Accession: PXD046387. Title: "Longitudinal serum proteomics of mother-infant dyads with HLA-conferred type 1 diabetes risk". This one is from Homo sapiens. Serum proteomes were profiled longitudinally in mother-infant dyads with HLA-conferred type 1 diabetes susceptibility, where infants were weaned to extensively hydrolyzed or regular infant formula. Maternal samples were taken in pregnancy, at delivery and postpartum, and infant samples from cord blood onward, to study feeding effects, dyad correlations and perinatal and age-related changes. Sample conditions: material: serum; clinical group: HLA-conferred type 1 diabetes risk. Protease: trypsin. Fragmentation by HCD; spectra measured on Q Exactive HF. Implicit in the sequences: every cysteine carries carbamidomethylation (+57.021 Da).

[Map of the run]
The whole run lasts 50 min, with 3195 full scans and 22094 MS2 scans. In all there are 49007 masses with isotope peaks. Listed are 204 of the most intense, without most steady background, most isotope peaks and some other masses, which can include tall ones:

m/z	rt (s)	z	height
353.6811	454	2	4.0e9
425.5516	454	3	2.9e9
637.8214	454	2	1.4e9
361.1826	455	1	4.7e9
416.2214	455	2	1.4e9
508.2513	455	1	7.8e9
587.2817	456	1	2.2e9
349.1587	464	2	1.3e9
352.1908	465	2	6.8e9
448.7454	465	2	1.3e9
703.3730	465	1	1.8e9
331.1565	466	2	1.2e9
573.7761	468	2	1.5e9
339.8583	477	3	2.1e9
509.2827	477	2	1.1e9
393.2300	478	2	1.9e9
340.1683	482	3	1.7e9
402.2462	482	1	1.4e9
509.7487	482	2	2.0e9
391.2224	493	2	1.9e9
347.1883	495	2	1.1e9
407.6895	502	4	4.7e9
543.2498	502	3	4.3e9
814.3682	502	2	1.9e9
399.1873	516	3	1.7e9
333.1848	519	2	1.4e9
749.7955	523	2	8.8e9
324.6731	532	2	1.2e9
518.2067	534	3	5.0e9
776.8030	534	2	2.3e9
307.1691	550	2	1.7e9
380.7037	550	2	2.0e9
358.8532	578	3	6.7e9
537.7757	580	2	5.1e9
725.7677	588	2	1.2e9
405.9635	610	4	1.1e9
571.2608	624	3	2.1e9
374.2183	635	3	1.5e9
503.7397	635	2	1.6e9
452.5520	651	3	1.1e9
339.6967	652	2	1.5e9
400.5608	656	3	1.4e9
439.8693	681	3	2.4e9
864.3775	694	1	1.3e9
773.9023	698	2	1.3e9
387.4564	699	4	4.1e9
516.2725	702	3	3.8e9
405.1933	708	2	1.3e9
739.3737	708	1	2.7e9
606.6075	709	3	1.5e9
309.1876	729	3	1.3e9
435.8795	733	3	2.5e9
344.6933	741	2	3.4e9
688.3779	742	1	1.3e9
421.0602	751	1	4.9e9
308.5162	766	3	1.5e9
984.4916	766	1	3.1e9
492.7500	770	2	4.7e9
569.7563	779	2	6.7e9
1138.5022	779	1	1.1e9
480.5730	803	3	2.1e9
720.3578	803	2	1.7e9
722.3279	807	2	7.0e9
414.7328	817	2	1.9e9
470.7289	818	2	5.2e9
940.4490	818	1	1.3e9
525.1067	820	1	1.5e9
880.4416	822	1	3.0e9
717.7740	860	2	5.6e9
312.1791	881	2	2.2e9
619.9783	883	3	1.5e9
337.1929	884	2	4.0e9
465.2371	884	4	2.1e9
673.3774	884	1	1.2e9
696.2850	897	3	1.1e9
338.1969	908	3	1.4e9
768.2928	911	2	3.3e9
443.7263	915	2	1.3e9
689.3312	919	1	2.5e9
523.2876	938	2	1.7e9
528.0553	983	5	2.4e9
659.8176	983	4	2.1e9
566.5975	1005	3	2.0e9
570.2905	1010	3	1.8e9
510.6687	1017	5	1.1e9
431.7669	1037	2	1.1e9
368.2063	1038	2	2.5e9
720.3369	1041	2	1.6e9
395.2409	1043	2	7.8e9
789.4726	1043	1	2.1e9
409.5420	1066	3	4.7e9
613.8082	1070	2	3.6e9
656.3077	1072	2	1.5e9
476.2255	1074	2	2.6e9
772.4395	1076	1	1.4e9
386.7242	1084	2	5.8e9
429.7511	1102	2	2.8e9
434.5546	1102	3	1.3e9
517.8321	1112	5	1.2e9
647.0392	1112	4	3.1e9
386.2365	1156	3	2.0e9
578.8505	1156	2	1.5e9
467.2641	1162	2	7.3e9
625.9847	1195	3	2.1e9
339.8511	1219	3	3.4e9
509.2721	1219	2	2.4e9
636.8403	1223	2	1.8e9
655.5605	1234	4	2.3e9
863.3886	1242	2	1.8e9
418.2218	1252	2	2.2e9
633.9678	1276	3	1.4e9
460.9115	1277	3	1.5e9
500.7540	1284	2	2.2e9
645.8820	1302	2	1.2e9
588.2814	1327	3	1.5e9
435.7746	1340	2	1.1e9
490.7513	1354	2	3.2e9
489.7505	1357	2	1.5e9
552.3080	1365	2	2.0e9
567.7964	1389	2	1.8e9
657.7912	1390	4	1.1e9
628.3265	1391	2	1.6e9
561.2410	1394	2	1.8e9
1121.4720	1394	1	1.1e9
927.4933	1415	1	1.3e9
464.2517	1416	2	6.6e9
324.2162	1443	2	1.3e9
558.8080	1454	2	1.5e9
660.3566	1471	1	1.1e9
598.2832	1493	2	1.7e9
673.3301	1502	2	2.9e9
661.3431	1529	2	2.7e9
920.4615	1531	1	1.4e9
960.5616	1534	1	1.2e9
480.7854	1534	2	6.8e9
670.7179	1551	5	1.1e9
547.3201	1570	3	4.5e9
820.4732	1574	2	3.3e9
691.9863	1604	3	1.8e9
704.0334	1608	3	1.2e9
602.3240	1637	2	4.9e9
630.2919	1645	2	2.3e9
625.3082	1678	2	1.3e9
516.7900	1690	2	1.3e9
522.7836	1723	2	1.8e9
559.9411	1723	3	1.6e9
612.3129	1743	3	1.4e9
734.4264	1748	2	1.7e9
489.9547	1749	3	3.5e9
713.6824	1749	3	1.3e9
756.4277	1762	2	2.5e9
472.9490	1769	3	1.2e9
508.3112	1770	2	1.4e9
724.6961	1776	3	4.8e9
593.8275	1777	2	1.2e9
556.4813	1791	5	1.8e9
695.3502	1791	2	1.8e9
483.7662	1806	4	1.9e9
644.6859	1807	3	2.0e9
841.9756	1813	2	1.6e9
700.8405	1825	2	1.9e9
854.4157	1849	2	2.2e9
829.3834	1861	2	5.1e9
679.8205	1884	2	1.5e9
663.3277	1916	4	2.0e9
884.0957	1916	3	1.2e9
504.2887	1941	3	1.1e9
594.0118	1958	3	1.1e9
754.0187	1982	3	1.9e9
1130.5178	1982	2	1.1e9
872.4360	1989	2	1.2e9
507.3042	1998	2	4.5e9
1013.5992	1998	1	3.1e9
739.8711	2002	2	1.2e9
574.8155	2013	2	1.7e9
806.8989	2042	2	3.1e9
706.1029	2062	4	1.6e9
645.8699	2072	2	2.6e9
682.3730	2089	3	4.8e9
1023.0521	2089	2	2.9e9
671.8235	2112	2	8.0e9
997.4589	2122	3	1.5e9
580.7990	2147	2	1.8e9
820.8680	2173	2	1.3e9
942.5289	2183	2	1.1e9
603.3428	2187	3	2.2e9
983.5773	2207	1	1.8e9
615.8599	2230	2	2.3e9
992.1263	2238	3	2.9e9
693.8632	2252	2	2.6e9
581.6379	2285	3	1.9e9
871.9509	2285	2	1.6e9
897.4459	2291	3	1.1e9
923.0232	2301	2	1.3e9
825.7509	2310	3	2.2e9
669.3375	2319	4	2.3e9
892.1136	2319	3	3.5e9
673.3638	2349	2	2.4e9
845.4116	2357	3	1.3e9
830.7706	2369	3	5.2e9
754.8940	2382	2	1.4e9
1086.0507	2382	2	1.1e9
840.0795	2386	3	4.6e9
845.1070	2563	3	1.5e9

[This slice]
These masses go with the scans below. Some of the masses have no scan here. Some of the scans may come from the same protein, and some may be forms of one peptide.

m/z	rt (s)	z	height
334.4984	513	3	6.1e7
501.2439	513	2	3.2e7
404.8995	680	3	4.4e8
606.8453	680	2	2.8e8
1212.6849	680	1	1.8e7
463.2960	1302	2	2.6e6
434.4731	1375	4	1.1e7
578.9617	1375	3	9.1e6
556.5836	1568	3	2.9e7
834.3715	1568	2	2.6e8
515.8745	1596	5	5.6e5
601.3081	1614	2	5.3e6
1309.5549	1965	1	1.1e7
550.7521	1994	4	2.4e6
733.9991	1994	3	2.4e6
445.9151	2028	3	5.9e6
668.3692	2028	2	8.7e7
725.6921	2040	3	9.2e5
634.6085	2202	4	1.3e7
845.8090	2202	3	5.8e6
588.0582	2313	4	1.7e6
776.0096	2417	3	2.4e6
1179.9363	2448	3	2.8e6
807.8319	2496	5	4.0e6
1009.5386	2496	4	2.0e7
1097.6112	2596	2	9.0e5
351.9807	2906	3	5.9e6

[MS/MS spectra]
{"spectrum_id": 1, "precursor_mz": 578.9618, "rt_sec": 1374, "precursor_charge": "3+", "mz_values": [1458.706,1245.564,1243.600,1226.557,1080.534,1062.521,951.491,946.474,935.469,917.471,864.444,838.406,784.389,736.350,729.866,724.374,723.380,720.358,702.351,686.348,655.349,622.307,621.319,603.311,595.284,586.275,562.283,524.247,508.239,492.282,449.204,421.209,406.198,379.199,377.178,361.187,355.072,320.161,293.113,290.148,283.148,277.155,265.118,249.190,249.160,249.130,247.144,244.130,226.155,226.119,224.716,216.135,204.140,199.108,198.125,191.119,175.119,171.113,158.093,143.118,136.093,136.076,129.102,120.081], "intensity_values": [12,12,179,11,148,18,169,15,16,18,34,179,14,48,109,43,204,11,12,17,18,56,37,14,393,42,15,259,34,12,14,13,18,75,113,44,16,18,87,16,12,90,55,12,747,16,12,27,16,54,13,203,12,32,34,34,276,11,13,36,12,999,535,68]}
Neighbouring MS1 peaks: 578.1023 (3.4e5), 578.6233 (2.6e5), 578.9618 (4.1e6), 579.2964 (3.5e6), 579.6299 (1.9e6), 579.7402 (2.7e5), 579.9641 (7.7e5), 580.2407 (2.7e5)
Peaks accounted for: [(175.119, "y1"), (290.148, "y2"), (377.178, "y3"), (524.247, "y4"), (595.284, "y5"), (723.380, "y6"), (838.406, "y7"), (951.491, "y8"), (1080.534, "y9"), (1243.600, "y10"), (622.307, "y10^2"), (686.348, "y11^2"), (729.866, "y12^2"), (277.155, "b2"), (492.282, "b4"), (655.349, "b5"), (784.389, "b6"), (158.093, "y1-NH3"), (1062.521, "y9-H2O"), (562.283, "b9-NH3^2"), (249.160, "a2"), (198.125, "int SK-H2O"), (216.135, "int SK"), (244.130, "int DK"), (265.118, "int YE-CO"), (293.113, "int YE"), (361.187, "int SKY-H2O"), (379.199, "int SKY"), (406.198, "int YEL"), (421.209, "int KYE"), (508.239, "int SKYE"), (120.081, "immonium F"), (136.076, "immonium Y")]
Suggested sequence: YISKYELDKAFSDR, firm, 99%
From: Complement C3 (C3, P01024)

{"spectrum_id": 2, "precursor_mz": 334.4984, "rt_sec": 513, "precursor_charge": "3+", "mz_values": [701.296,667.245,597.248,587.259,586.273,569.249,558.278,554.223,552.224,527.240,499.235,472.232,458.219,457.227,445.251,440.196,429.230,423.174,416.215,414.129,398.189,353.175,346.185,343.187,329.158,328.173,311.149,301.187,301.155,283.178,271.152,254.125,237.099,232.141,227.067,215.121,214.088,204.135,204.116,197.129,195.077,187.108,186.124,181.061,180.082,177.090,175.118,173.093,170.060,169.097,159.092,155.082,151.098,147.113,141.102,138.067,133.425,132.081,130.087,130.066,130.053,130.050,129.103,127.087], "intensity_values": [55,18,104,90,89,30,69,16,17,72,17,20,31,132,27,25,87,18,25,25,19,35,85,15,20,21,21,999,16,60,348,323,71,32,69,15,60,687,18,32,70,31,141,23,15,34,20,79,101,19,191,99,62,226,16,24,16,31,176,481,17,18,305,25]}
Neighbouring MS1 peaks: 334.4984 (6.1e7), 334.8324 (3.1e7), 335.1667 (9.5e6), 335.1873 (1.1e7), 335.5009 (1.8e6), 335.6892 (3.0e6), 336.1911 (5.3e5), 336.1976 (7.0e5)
Peaks accounted for: [(147.113, "y1"), (204.135, "y2"), (301.187, "y3"), (151.098, "y3^2"), (416.215, "y4"), (271.152, "b2"), (457.227, "b3"), (586.273, "b4"), (701.296, "b5"), (129.103, "y1-H2O"), (130.087, "y1-NH3"), (186.124, "y2-H2O"), (187.108, "y2-NH3"), (283.178, "y3-H2O"), (254.125, "b2-NH3"), (569.249, "b4-NH3"), (558.278, "a4"), (127.087, "int PG-CO"), (155.082, "int PG"), (343.187, "int RW"), (472.232, "int RWE"), (587.259, "int RWED"), (159.092, "immonium W")]
Suggested sequence: NRWEDPGK, firm, 99%
From: Complement C3 (C3, P01024)

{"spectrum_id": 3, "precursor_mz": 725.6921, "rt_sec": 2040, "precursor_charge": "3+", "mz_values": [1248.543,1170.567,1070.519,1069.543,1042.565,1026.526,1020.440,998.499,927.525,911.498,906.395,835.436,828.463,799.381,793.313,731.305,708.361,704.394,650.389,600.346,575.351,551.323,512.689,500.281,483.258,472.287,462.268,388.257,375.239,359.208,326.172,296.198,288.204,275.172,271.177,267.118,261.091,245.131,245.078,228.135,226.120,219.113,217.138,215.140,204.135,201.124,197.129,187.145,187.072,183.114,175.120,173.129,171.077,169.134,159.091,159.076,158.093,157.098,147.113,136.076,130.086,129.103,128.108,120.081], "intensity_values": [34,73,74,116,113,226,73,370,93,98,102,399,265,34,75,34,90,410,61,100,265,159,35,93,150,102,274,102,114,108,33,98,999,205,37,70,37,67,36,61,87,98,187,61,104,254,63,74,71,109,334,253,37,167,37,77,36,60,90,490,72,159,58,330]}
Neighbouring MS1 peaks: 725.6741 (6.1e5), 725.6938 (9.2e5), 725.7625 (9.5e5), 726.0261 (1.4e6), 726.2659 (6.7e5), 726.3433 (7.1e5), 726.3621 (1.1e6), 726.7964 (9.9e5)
Peaks accounted for: [(175.120, "y1"), (359.208, "y3"), (472.287, "y4"), (600.346, "y5"), (828.463, "y7"), (927.525, "y8"), (1042.565, "y9"), (187.072, "b2"), (793.313, "b7"), (906.395, "b8"), (1020.440, "b9"), (1248.543, "b11"), (158.093, "y1-NH3"), (228.135, "y4-NH3^2"), (159.076, "a2")]
Suggested sequence: DAPDHQELNLDVS[+27.9949]LQLPSR, good, 85%; VTITADESTSTAYMELSSLR, speculative, 5%
From: Complement C3 (C3, P01024)

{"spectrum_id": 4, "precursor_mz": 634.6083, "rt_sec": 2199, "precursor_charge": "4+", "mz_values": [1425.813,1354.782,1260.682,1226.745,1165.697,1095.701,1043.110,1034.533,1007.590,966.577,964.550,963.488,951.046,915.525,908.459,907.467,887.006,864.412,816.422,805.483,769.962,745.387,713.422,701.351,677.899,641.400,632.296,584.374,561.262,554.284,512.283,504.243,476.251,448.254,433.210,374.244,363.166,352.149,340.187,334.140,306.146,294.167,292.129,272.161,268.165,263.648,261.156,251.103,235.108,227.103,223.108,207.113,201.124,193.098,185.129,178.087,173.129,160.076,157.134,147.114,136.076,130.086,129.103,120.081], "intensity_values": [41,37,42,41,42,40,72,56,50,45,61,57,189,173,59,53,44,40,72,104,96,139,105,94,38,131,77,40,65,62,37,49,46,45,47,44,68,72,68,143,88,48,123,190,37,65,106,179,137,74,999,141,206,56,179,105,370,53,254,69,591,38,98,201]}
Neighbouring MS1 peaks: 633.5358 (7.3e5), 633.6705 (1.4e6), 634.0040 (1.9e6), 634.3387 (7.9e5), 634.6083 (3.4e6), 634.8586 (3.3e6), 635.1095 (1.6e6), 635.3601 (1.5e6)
Peaks accounted for: [(147.114, "y1"), (261.156, "y2"), (374.244, "y3"), (584.374, "y5"), (641.400, "y6"), (1095.701, "y10"), (1226.745, "y11"), (1354.782, "y12"), (677.899, "y12^2"), (1425.813, "y13"), (713.422, "y13^2"), (769.962, "y14^2"), (805.483, "y15^2"), (887.006, "y16^2"), (915.525, "y17^2"), (951.046, "y18^2"), (1007.590, "y19^2"), (1043.110, "y20^2"), (251.103, "b2"), (352.149, "b3"), (129.103, "y1-H2O"), (130.086, "y1-NH3"), (334.140, "b3-H2O"), (433.210, "b4-H2O"), (504.243, "b5-H2O"), (745.387, "b8-H2O"), (908.459, "b9-H2O"), (223.108, "a2"), (157.134, "int AI-CO"), (173.129, "int TV-CO"), (185.129, "int AI"), (201.124, "int TV"), (207.113, "int YA-CO"), (235.108, "int YA"), (268.165, "int GPL"), (272.161, "int TVA"), (292.129, "int AGY"), (363.166, "int AGYA"), (136.076, "immonium Y")]
Suggested sequence: SYTVAIAGYALAQMGRLKGPLLNK, firm, 99%
From: Complement C3 (C3, P01024)

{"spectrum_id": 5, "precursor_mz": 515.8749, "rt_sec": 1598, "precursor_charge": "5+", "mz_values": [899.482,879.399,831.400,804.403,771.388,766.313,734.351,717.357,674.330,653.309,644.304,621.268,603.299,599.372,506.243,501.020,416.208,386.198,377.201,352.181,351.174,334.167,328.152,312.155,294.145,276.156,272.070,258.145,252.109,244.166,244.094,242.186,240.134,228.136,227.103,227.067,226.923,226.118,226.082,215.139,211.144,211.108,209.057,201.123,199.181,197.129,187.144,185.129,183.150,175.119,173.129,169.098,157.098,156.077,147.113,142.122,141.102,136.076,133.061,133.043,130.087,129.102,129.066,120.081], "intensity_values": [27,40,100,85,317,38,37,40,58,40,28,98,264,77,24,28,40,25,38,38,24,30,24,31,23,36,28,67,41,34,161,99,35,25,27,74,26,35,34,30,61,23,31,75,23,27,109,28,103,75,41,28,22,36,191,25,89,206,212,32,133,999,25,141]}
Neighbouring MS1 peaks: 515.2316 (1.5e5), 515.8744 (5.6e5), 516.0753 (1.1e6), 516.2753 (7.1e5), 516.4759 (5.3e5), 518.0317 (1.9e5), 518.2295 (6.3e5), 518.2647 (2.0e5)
Peaks accounted for: [(147.113, "y1"), (276.156, "y2"), (377.201, "y3"), (506.243, "y4"), (603.299, "y5"), (674.330, "y6"), (771.388, "y7"), (386.198, "y7^2"), (899.482, "y8"), (244.094, "b2"), (129.102, "y1-H2O"), (130.087, "y1-NH3"), (258.145, "y2-H2O"), (226.082, "b2-H2O"), (227.067, "b2-NH3"), (328.152, "int PET"), (120.081, "immonium F"), (133.043, "immonium C(cam)")]
Suggested sequence: DQLTCNKFDLKVTIKPAPETEK, good, 90%
From: Complement C3 (C3, P01024)

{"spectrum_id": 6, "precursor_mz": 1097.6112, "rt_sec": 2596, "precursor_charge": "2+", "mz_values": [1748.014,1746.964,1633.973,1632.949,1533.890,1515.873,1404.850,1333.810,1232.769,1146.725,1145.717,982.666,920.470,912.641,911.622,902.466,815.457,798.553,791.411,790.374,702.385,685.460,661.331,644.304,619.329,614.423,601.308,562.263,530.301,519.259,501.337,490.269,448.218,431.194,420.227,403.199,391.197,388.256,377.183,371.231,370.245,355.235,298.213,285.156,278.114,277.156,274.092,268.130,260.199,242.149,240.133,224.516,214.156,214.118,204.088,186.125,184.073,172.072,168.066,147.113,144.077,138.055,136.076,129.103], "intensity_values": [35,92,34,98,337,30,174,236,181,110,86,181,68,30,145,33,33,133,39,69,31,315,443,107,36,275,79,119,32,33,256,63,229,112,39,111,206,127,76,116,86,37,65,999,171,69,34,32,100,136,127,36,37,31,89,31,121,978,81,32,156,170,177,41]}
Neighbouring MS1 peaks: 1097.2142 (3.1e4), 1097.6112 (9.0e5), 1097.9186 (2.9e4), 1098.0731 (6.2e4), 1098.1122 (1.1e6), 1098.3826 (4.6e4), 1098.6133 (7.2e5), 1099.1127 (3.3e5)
Peaks accounted for: [(147.113, "y1"), (260.199, "y2"), (388.256, "y3"), (501.337, "y4"), (614.423, "y5"), (685.460, "y6"), (798.553, "y7"), (911.622, "y8"), (982.666, "y9"), (1145.717, "y10"), (1232.769, "y11"), (1333.810, "y12"), (1404.850, "y13"), (1533.890, "y14"), (1632.949, "y15"), (172.072, "b1"), (285.156, "b2"), (448.218, "b3"), (562.263, "b4"), (661.331, "b5"), (790.374, "b6"), (129.103, "y1-H2O"), (370.245, "y3-H2O"), (371.231, "y3-NH3"), (1515.873, "y14-H2O"), (268.130, "b2-NH3"), (431.194, "b3-NH3"), (644.304, "b5-NH3"), (144.077, "a1"), (420.227, "a3"), (186.125, "int NV-CO"), (214.118, "int NV"), (214.156, "int LQ-CO"), (242.149, "int LQ"), (277.156, "int LY"), (278.114, "int YN"), (298.213, "int ALL"), (355.235, "int LLQ"), (377.183, "int YNV"), (391.197, "int LYN"), (490.269, "int LYNV"), (136.076, "immonium Y"), (1146.725, "y10 13C")]
Suggested sequence: [+43.0058]-QLYNVEATSYALLALLQLK, good, 90%
From: Complement C3 (C3, P01024)

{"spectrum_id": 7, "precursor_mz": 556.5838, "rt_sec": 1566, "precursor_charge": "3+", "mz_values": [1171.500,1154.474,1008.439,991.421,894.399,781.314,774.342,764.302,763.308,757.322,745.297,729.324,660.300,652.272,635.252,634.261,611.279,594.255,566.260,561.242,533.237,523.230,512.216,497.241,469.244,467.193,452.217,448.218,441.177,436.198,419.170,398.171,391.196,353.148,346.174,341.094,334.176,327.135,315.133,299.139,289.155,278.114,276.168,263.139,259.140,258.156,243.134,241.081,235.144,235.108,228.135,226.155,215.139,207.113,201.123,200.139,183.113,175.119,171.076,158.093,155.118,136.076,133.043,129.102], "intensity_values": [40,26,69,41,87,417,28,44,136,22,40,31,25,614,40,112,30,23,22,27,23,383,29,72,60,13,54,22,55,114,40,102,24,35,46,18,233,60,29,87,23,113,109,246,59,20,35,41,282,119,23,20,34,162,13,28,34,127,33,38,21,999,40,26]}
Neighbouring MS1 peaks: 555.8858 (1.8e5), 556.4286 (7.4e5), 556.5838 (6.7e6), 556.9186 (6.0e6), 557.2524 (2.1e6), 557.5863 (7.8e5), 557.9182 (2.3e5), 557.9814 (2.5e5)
Peaks accounted for: [(175.119, "y1"), (276.168, "y2"), (436.198, "y3"), (523.230, "y4"), (652.272, "y5"), (781.314, "y6"), (894.399, "y7"), (1008.439, "y8"), (1171.500, "y9"), (263.139, "b2"), (334.176, "b3"), (497.241, "b4"), (660.300, "b5"), (774.342, "b6"), (158.093, "y1-NH3"), (258.156, "y2-H2O"), (259.140, "y2-NH3"), (419.170, "y3-NH3"), (634.261, "y5-H2O"), (635.252, "y5-NH3"), (763.308, "y6-H2O"), (991.421, "y8-NH3"), (1154.474, "y9-NH3"), (757.322, "b6-NH3"), (235.144, "a2"), (469.244, "a4"), (200.139, "int NL-CO"), (207.113, "int YA-CO"), (215.139, "int LE-CO"), (228.135, "int NL"), (235.108, "int YA"), (243.134, "int LE"), (278.114, "int YN"), (299.139, "int YY-CO"), (327.135, "int YY"), (391.196, "int YNL"), (398.171, "int YAY"), (441.177, "int YYN"), (512.216, "int AYYN"), (133.043, "immonium C(cam)"), (136.076, "immonium Y")]
Suggested sequence: VYAYYNLEESCTR, firm, 99%
From: Complement C3 (C3, P01024)

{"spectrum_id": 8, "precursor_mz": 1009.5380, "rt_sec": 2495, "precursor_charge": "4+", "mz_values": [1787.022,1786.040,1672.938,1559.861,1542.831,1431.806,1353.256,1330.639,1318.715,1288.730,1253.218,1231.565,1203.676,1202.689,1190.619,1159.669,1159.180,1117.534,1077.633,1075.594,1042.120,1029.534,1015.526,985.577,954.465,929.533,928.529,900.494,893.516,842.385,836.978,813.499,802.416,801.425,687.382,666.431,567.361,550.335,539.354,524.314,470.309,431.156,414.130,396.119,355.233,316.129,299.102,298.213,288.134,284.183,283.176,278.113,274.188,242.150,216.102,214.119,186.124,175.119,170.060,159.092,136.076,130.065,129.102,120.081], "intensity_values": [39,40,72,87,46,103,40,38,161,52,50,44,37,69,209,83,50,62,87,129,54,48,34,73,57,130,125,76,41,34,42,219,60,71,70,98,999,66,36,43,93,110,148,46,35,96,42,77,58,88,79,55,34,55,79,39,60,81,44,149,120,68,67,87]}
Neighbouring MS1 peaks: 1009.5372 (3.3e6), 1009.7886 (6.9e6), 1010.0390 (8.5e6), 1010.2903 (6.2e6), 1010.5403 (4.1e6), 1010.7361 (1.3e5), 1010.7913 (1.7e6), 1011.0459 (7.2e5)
Peaks accounted for: [(175.119, "y1"), (274.188, "y2"), (470.309, "y4"), (567.361, "y5"), (284.183, "y5^2"), (666.431, "y6"), (813.499, "y7"), (928.529, "y8"), (1075.594, "y9"), (1190.619, "y10"), (1318.715, "y11"), (1431.806, "y12"), (1559.861, "y13"), (1672.938, "y14"), (836.978, "y14^2"), (1786.040, "y15"), (893.516, "y15^2"), (985.577, "y17^2"), (1042.120, "y18^2"), (1077.633, "y19^2"), (1159.180, "y20^2"), (1202.689, "y21^2"), (1253.218, "y22^2"), (1288.730, "y23^2"), (1353.256, "y24^2"), (316.129, "b2"), (431.156, "b3"), (954.465, "b8"), (1117.534, "b9"), (1231.565, "b10"), (1330.639, "b11"), (550.335, "y5-NH3"), (1542.831, "y13-NH3"), (288.134, "a2"), (186.124, "int GK"), (214.119, "int NV"), (242.150, "int QL"), (278.113, "int YN"), (283.176, "int PGK"), (298.213, "int ALL"), (355.233, "int LLQ"), (687.382, "int PGKQLY"), (120.081, "immonium F"), (136.076, "immonium Y"), (159.092, "immonium W"), (929.533, "y8 13C")]
Suggested sequence: WEDPGKQLYNVEATSYALLALLQLKDFDFVPPVVR, firm, 99%
From: Complement C3 (C3, P01024)

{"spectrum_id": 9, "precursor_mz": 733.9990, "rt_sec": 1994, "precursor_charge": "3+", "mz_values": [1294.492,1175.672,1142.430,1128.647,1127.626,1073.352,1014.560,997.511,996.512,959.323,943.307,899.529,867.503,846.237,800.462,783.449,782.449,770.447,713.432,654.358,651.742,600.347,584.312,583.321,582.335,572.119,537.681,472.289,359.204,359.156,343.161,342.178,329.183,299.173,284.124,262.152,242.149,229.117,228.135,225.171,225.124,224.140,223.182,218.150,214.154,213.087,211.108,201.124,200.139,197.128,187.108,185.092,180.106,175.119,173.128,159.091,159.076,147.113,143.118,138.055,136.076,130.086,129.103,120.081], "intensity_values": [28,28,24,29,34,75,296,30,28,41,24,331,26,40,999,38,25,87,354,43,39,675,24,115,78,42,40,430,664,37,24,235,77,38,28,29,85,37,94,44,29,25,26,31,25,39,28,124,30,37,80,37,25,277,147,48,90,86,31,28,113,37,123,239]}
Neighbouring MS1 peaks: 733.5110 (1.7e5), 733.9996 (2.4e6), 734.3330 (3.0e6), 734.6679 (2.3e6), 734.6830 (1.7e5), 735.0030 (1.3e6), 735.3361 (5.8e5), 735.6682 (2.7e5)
Compared with scan 3, the neutral mass is about 24.92 Da heavier. Shared peaks include that scan's y1, y3, y4 and y5.
Peaks accounted for: [(175.119, "y1"), (262.152, "y2"), (359.204, "y3"), (180.106, "y3^2"), (472.289, "y4"), (600.347, "y5"), (713.432, "y6"), (800.462, "y7"), (899.529, "y8"), (1014.560, "y9"), (284.124, "b3"), (1073.352, "b9"), (342.178, "y3-NH3"), (228.135, "y4-NH3^2"), (582.335, "y5-H2O"), (583.321, "y5-NH3"), (782.449, "y7-H2O"), (159.076, "a2"), (173.128, "int SL-CO"), (185.092, "int PS"), (187.108, "int VS"), (201.124, "int SL"), (213.087, "int PD"), (214.154, "int LQ-CO"), (229.117, "int LD"), (242.149, "int LQ"), (329.183, "int SLQ"), (343.161, "int NLD")]
Suggested sequence: DAPDHQELNLDVSLQLPSR with an iron(III) ion in place of three protons (+52.911 Da); the site is not settled, good, 90%
From: Complement C3 (C3, P01024)

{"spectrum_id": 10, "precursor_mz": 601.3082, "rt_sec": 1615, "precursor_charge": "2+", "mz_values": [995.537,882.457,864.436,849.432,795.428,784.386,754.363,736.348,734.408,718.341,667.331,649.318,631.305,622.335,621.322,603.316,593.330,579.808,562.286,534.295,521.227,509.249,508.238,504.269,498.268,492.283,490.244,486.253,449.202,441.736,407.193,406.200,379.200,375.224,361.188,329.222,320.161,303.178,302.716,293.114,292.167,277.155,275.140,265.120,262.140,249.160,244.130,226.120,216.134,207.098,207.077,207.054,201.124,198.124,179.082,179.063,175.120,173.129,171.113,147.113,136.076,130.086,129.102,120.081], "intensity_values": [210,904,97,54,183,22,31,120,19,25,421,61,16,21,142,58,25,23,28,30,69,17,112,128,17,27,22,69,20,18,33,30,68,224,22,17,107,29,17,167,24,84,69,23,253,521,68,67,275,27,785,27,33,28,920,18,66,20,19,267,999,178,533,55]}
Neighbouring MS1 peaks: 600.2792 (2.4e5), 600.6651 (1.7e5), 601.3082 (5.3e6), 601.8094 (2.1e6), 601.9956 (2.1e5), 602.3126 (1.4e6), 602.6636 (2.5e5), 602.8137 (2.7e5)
Peaks accounted for: [(147.113, "y1"), (262.140, "y2"), (375.224, "y3"), (504.269, "y4"), (667.331, "y5"), (795.428, "y6"), (882.457, "y7"), (441.736, "y7^2"), (995.537, "y8"), (498.268, "y8^2"), (207.077, "b1"), (320.161, "b2"), (407.193, "b3"), (129.102, "y1-H2O"), (130.086, "y1-NH3"), (244.130, "y2-H2O"), (486.253, "y4-H2O"), (649.318, "y5-H2O"), (179.082, "a1"), (292.167, "a2"), (379.200, "a3"), (173.129, "int IS-CO"), (198.124, "int SK-H2O"), (201.124, "int IS"), (216.134, "int SK"), (265.120, "int YE-CO"), (293.114, "int YE"), (406.200, "int YEL"), (492.283, "int ISKY"), (508.238, "int SKYE"), (521.227, "int YELD"), (534.295, "int KYEL"), (136.076, "immonium Y")]
Suggested sequence: [+43.0058]-YISKYELDK, good, 90%
From: Complement C3 (C3, P01024)

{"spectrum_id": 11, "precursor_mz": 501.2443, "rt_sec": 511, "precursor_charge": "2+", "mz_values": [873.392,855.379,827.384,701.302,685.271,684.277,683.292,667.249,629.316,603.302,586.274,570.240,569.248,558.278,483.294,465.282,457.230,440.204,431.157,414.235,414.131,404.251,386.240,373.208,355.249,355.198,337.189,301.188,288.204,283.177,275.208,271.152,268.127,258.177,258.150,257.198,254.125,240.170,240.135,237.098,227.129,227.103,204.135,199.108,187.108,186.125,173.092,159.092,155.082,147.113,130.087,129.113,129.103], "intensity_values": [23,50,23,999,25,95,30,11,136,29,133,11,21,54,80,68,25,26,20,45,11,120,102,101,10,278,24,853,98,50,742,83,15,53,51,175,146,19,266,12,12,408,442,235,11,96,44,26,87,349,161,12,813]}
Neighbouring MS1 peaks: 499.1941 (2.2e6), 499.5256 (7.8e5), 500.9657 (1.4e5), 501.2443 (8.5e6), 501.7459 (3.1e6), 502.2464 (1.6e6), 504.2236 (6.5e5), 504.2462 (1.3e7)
The same neutral mass as scan 2, at another charge and at about the same time. Shared peaks include that scan's b2, b3, b4, b5, y1, y2 and y3.
Peaks accounted for: [(147.113, "y1"), (204.135, "y2"), (301.188, "y3"), (271.152, "b2"), (457.230, "b3"), (586.274, "b4"), (701.302, "b5"), (855.379, "b7"), (129.103, "y1-H2O"), (130.087, "y1-NH3"), (186.125, "y2-H2O"), (187.108, "y2-NH3"), (283.177, "y3-H2O"), (254.125, "b2-NH3"), (440.204, "b3-NH3"), (569.248, "b4-NH3"), (683.292, "b5-H2O"), (684.277, "b5-NH3"), (558.278, "a4"), (827.384, "a7"), (155.082, "int PG"), (431.157, "int WED"), (129.113, "immonium R"), (159.092, "immonium W")]
Suggested sequence: NRWEDPGK, firm, 99%
From: Complement C3 (C3, P01024)

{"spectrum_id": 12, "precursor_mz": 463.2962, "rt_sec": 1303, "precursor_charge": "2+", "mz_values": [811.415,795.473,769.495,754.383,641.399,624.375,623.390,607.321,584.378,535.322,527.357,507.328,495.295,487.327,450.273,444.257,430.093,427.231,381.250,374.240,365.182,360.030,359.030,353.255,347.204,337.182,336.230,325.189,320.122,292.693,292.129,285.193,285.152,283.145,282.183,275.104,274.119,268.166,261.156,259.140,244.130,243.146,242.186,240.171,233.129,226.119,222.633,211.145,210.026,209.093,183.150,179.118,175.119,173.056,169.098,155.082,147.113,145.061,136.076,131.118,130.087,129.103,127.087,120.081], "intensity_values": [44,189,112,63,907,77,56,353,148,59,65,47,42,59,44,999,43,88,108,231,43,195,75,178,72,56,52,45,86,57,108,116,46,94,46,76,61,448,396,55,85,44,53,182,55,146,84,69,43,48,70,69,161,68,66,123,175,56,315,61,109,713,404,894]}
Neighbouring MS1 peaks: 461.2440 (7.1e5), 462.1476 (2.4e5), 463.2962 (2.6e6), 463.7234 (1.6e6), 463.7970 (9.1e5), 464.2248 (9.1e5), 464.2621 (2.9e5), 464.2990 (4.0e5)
Compared with scan 4, this peptide measures about 1609.83 Da lighter. Shared peaks include that scan's y1, y2, y3, y5 and y6.
Peaks accounted for: [(147.113, "y1"), (261.156, "y2"), (374.240, "y3"), (487.327, "y4"), (584.378, "y5"), (292.693, "y5^2"), (641.399, "y6"), (769.495, "y7"), (285.193, "b2"), (130.087, "y1-NH3"), (243.146, "y2-H2O"), (244.130, "y2-NH3"), (624.375, "y6-NH3"), (268.166, "b2-NH3"), (325.189, "b3-NH3"), (535.322, "b5-NH3"), (129.103, "a1"), (381.250, "int GPLL")]
Suggested sequence: [+43.0058]-LKGPLLNK, fair, 75%; LK[+43.0058]GPLLNK, speculative, 10%
From: Complement C3 (C3, P01024)

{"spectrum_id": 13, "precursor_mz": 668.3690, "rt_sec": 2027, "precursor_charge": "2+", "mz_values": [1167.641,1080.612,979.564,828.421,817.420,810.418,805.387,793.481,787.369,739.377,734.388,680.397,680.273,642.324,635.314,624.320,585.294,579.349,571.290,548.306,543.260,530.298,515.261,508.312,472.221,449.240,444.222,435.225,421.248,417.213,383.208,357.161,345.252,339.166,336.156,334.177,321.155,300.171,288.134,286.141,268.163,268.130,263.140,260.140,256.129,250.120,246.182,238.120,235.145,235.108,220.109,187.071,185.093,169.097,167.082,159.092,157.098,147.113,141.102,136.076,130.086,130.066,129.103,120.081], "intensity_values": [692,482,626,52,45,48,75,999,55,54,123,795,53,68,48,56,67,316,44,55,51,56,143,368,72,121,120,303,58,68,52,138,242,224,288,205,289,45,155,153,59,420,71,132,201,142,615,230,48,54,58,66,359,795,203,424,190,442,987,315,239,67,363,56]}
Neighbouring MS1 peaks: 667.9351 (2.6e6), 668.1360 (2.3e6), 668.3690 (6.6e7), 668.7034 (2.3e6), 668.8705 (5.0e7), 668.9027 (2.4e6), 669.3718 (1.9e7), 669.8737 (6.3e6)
Peaks accounted for: [(147.113, "y1"), (246.182, "y2"), (345.252, "y3"), (508.312, "y4"), (579.349, "y5"), (680.397, "y6"), (793.481, "y7"), (979.564, "y8"), (1080.612, "y9"), (1167.641, "y10"), (169.097, "b2"), (256.129, "b3"), (543.260, "b5"), (828.421, "b8"), (129.103, "y1-H2O"), (130.086, "y1-NH3"), (238.120, "b3-H2O"), (339.166, "b4-H2O"), (739.377, "b7-H2O"), (810.418, "b8-H2O"), (141.102, "a2"), (515.261, "a5"), (157.098, "int PS-CO"), (167.082, "int PS-H2O"), (185.093, "int PS"), (235.108, "int AY"), (235.145, "int YV-CO"), (260.140, "int TW-CO"), (263.140, "int YV"), (268.130, "int PST-H2O"), (286.141, "int PST"), (288.134, "int TW"), (300.171, "int WL"), (334.177, "int AYV"), (336.156, "int TAY"), (435.225, "int TAYV"), (449.240, "int LTAY"), (472.221, "int PSTW"), (136.076, "immonium Y"), (159.092, "immonium W")]
Suggested sequence: APSTWLTAYVVK, firm, 99%
From: Complement C3 (C3, P01024)

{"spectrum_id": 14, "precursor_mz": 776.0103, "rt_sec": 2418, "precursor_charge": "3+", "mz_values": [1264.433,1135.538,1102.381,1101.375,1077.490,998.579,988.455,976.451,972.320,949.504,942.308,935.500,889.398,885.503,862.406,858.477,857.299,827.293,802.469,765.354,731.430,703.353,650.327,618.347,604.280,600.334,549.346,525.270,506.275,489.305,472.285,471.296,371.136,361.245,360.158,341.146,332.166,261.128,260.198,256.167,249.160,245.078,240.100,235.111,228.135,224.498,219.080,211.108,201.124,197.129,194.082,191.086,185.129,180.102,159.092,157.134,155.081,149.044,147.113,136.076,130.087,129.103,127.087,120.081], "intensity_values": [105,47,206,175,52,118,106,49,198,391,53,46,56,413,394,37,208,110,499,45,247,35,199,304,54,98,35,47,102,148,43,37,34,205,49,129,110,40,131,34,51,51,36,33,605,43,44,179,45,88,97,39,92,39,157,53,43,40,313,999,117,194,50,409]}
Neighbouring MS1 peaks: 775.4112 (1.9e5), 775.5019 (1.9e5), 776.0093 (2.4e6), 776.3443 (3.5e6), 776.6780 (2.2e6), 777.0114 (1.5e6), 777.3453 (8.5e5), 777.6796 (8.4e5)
Peaks accounted for: [(147.113, "y1"), (260.198, "y2"), (361.245, "y3"), (489.305, "y4"), (618.347, "y5"), (731.430, "y6"), (802.469, "y7"), (949.504, "y8"), (228.135, "b2"), (857.299, "b7"), (972.320, "b8"), (1101.375, "b9"), (1264.433, "b10"), (129.103, "y1-H2O"), (130.087, "y1-NH3"), (471.296, "y4-H2O"), (600.334, "y5-H2O"), (885.503, "y8-CH4SO"), (211.108, "b2-NH3"), (525.270, "b5-NH3"), (157.134, "int AI-CO"), (185.129, "int AI"), (191.086, "int M[+15.9949]A-CO"), (201.124, "int LS"), (219.080, "int M[+15.9949]A"), (245.078, "int DE"), (261.128, "int IM[+15.9949]"), (332.166, "int IM[+15.9949]A"), (120.081, "immonium F"), (136.076, "immonium Y"), (1102.381, "b9 13C")]
Suggested sequence: VQLSNDFDEYIM[+15.9949]AIEQTIK with an iron(III) ion in place of three protons (+52.911 Da); the site is not settled, good, 90%
From: Complement C3 (C3, P01024)

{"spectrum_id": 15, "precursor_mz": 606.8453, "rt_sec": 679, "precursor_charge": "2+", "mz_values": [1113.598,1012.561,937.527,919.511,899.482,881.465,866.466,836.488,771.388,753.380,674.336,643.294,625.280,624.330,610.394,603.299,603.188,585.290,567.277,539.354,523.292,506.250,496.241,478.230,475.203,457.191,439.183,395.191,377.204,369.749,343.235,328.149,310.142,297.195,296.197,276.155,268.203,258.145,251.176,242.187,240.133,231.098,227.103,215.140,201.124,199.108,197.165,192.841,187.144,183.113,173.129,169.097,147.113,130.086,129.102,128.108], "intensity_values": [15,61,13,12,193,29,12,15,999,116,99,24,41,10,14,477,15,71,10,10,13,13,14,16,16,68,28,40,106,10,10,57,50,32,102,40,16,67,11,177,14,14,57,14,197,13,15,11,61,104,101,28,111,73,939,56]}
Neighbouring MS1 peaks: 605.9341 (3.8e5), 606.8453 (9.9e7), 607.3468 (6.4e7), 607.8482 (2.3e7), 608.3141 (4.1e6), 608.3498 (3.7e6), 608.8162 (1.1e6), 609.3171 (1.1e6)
Compared with scan 5, this peptide measures about 1362.66 Da lighter. Shared peaks include that scan's y1, y2, y3, y4, y5, y6, y7 and y8.
Peaks accounted for: [(147.113, "y1"), (276.155, "y2"), (377.204, "y3"), (506.250, "y4"), (603.299, "y5"), (674.336, "y6"), (771.388, "y7"), (899.482, "y8"), (1012.561, "y9"), (201.124, "b2"), (539.354, "b5"), (610.394, "b6"), (836.488, "b8"), (937.527, "b9"), (129.102, "y1-H2O"), (130.086, "y1-NH3"), (258.145, "y2-H2O"), (585.290, "y5-H2O"), (753.380, "y7-H2O"), (881.465, "y8-H2O"), (183.113, "b2-H2O"), (296.197, "b3-H2O"), (173.129, "a2"), (169.097, "int PA"), (187.144, "int TI-CO"), (199.108, "int PE-CO"), (215.140, "int TI"), (227.103, "int PE"), (231.098, "int ET"), (242.187, "int IK"), (310.142, "int PET-H2O"), (328.149, "int PET"), (343.235, "int TIK"), (395.191, "int PAPE"), (457.191, "int PETE"), (496.241, "int PAPET"), (625.280, "int PAPETE")]
Suggested sequence: VTIKPAPETEK, firm, 99%
From: Complement C3 (C3, P01024)

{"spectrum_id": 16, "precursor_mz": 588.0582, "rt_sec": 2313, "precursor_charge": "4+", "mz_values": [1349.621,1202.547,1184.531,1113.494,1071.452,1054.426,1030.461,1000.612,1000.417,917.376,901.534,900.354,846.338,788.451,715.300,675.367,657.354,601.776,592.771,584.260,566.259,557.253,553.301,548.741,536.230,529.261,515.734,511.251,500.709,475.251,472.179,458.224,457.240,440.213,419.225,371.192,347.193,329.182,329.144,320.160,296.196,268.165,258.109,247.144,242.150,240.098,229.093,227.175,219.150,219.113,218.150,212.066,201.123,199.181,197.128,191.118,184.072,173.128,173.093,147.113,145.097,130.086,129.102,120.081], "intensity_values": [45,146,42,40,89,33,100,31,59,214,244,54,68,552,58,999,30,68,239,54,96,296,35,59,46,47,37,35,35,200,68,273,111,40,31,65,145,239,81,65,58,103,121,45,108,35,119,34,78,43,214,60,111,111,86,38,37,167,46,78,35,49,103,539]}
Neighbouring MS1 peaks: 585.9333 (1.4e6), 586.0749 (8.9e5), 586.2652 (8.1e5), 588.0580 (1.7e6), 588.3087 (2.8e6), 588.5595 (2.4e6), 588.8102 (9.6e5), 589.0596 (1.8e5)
Peaks accounted for: [(147.113, "y1"), (218.150, "y2"), (347.193, "y3"), (475.251, "y4"), (675.367, "y6"), (788.451, "y7"), (901.534, "y8"), (1000.612, "y9"), (229.093, "b2"), (472.179, "b4"), (715.300, "b6"), (846.338, "b7"), (917.376, "b8"), (1030.461, "b9"), (515.734, "b9^2"), (566.259, "b10^2"), (1202.547, "b11"), (601.776, "b11^2"), (1349.621, "b12"), (129.102, "y1-H2O"), (130.086, "y1-NH3"), (201.123, "y2-NH3"), (329.182, "y3-H2O"), (457.240, "y4-H2O"), (458.224, "y4-NH3"), (657.354, "y6-H2O"), (212.066, "b2-NH3"), (900.354, "b8-NH3"), (1113.494, "b10-H2O"), (557.253, "b10-H2O^2"), (1184.531, "b11-H2O"), (592.771, "b11-H2O^2"), (145.097, "int TA-CO"), (173.093, "int TA"), (191.118, "int AF-CO"), (199.181, "int LI-CO"), (219.113, "int AF"), (219.150, "int FV-CO"), (227.175, "int LI"), (240.098, "int QE-H2O"), (242.150, "int LQ"), (247.144, "int FV"), (258.109, "int QE"), (320.160, "int TAF"), (329.144, "int QEA"), (371.192, "int LQE"), (120.081, "immonium F")]
Suggested sequence: NNNEKDMALTAFVLISLQEAK, firm, 99%
From: Complement C3 (C3, P01024)

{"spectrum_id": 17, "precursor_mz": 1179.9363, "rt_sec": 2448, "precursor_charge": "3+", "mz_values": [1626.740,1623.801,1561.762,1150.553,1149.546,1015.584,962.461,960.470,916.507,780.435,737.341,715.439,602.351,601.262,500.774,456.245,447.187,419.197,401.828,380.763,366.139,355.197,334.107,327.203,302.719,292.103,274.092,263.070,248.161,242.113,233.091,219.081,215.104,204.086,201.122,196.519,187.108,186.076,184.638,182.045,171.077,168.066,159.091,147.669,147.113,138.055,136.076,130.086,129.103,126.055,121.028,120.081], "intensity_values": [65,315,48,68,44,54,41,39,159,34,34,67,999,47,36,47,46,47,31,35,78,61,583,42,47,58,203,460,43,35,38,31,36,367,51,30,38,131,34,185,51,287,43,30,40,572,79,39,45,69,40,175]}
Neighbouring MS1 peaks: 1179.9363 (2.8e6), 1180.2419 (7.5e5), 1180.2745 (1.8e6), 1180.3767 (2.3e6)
Peaks accounted for: [(147.113, "y1"), (248.161, "y2"), (602.351, "y6"), (715.439, "y7"), (916.507, "y9"), (1015.584, "y10"), (1561.762, "y14"), (263.070, "b2"), (334.107, "b3"), (447.187, "b4"), (129.103, "y1-H2O"), (130.086, "y1-NH3"), (601.262, "b6-H2O"), (419.197, "a4"), (201.122, "int IS"), (219.081, "int M[+15.9949]A"), (242.113, "int PGS"), (355.197, "int SLPG"), (456.245, "int PGSIT"), (120.081, "immonium F")]
Suggested sequence: DM[+15.9949]ALTAFVLISLQEAKDICEEQVNSLPGSITK at M+1, good, 90%
From: Complement C3 (C3, P01024)

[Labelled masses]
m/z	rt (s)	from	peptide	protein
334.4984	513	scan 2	NRWEDPGK	C3
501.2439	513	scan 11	NRWEDPGK	C3
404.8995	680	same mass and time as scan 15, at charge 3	VTIKPAPETEK	C3
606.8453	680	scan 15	VTIKPAPETEK	C3
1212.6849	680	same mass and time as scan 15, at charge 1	VTIKPAPETEK	C3
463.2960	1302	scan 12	[+43.0058]-LKGPLLNK (site uncertain)	C3
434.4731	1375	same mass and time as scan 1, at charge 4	YISKYELDKAFSDR	C3
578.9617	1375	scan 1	YISKYELDKAFSDR	C3
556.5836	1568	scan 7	VYAYYNLEESCTR	C3
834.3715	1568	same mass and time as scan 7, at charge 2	VYAYYNLEESCTR	C3
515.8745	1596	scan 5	DQLTCNKFDLKVTIKPAPETEK	C3
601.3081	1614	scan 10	[+43.0058]-YISKYELDK	C3
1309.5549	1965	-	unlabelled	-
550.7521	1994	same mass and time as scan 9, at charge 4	DAPDHQELNLDVSLQLPSR plus an iron(III) ion in place of three protons (+52.911 Da), site not determined	C3
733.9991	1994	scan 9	DAPDHQELNLDVSLQLPSR with an iron(III) ion in place of three protons (+52.911 Da); the site is not settled	C3
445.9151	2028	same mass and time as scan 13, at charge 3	APSTWLTAYVVK	C3
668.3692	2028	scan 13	APSTWLTAYVVK	C3
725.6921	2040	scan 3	DAPDHQELNLDVS[+27.9949]LQLPSR	C3
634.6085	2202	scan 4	SYTVAIAGYALAQMGRLKGPLLNK	C3
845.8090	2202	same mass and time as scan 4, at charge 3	SYTVAIAGYALAQMGRLKGPLLNK	C3
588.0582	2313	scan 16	NNNEKDMALTAFVLISLQEAK	C3
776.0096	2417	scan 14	VQLSNDFDEYIM[+15.9949]AIEQTIK with an iron(III) ion in place of three protons (+52.911 Da) (unlocalised)	C3
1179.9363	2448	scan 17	DM[+15.9949]ALTAFVLISLQEAKDICEEQVNSLPGSITK at M+1	C3
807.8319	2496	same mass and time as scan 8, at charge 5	WEDPGKQLYNVEATSYALLALLQLKDFDFVPPVVR	C3
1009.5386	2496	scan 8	WEDPGKQLYNVEATSYALLALLQLKDFDFVPPVVR	C3
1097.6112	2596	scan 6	[+43.0058]-QLYNVEATSYALLALLQLK	C3
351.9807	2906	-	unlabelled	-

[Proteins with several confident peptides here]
- Scans 1, 2, 3, 4, 5, 6, 7, 8, 9, 10, 11, 12, 13, 14, 15, 16 and 17: 15 peptides of Complement C3 (C3, P01024). These scans cover residues 1073-1084, 1135-1171, 1186-1209, 1218-1254, 1285-1303, 1354-1375, 1428-1441, 1479-1491 and 1552-1570 of its 1663 residues.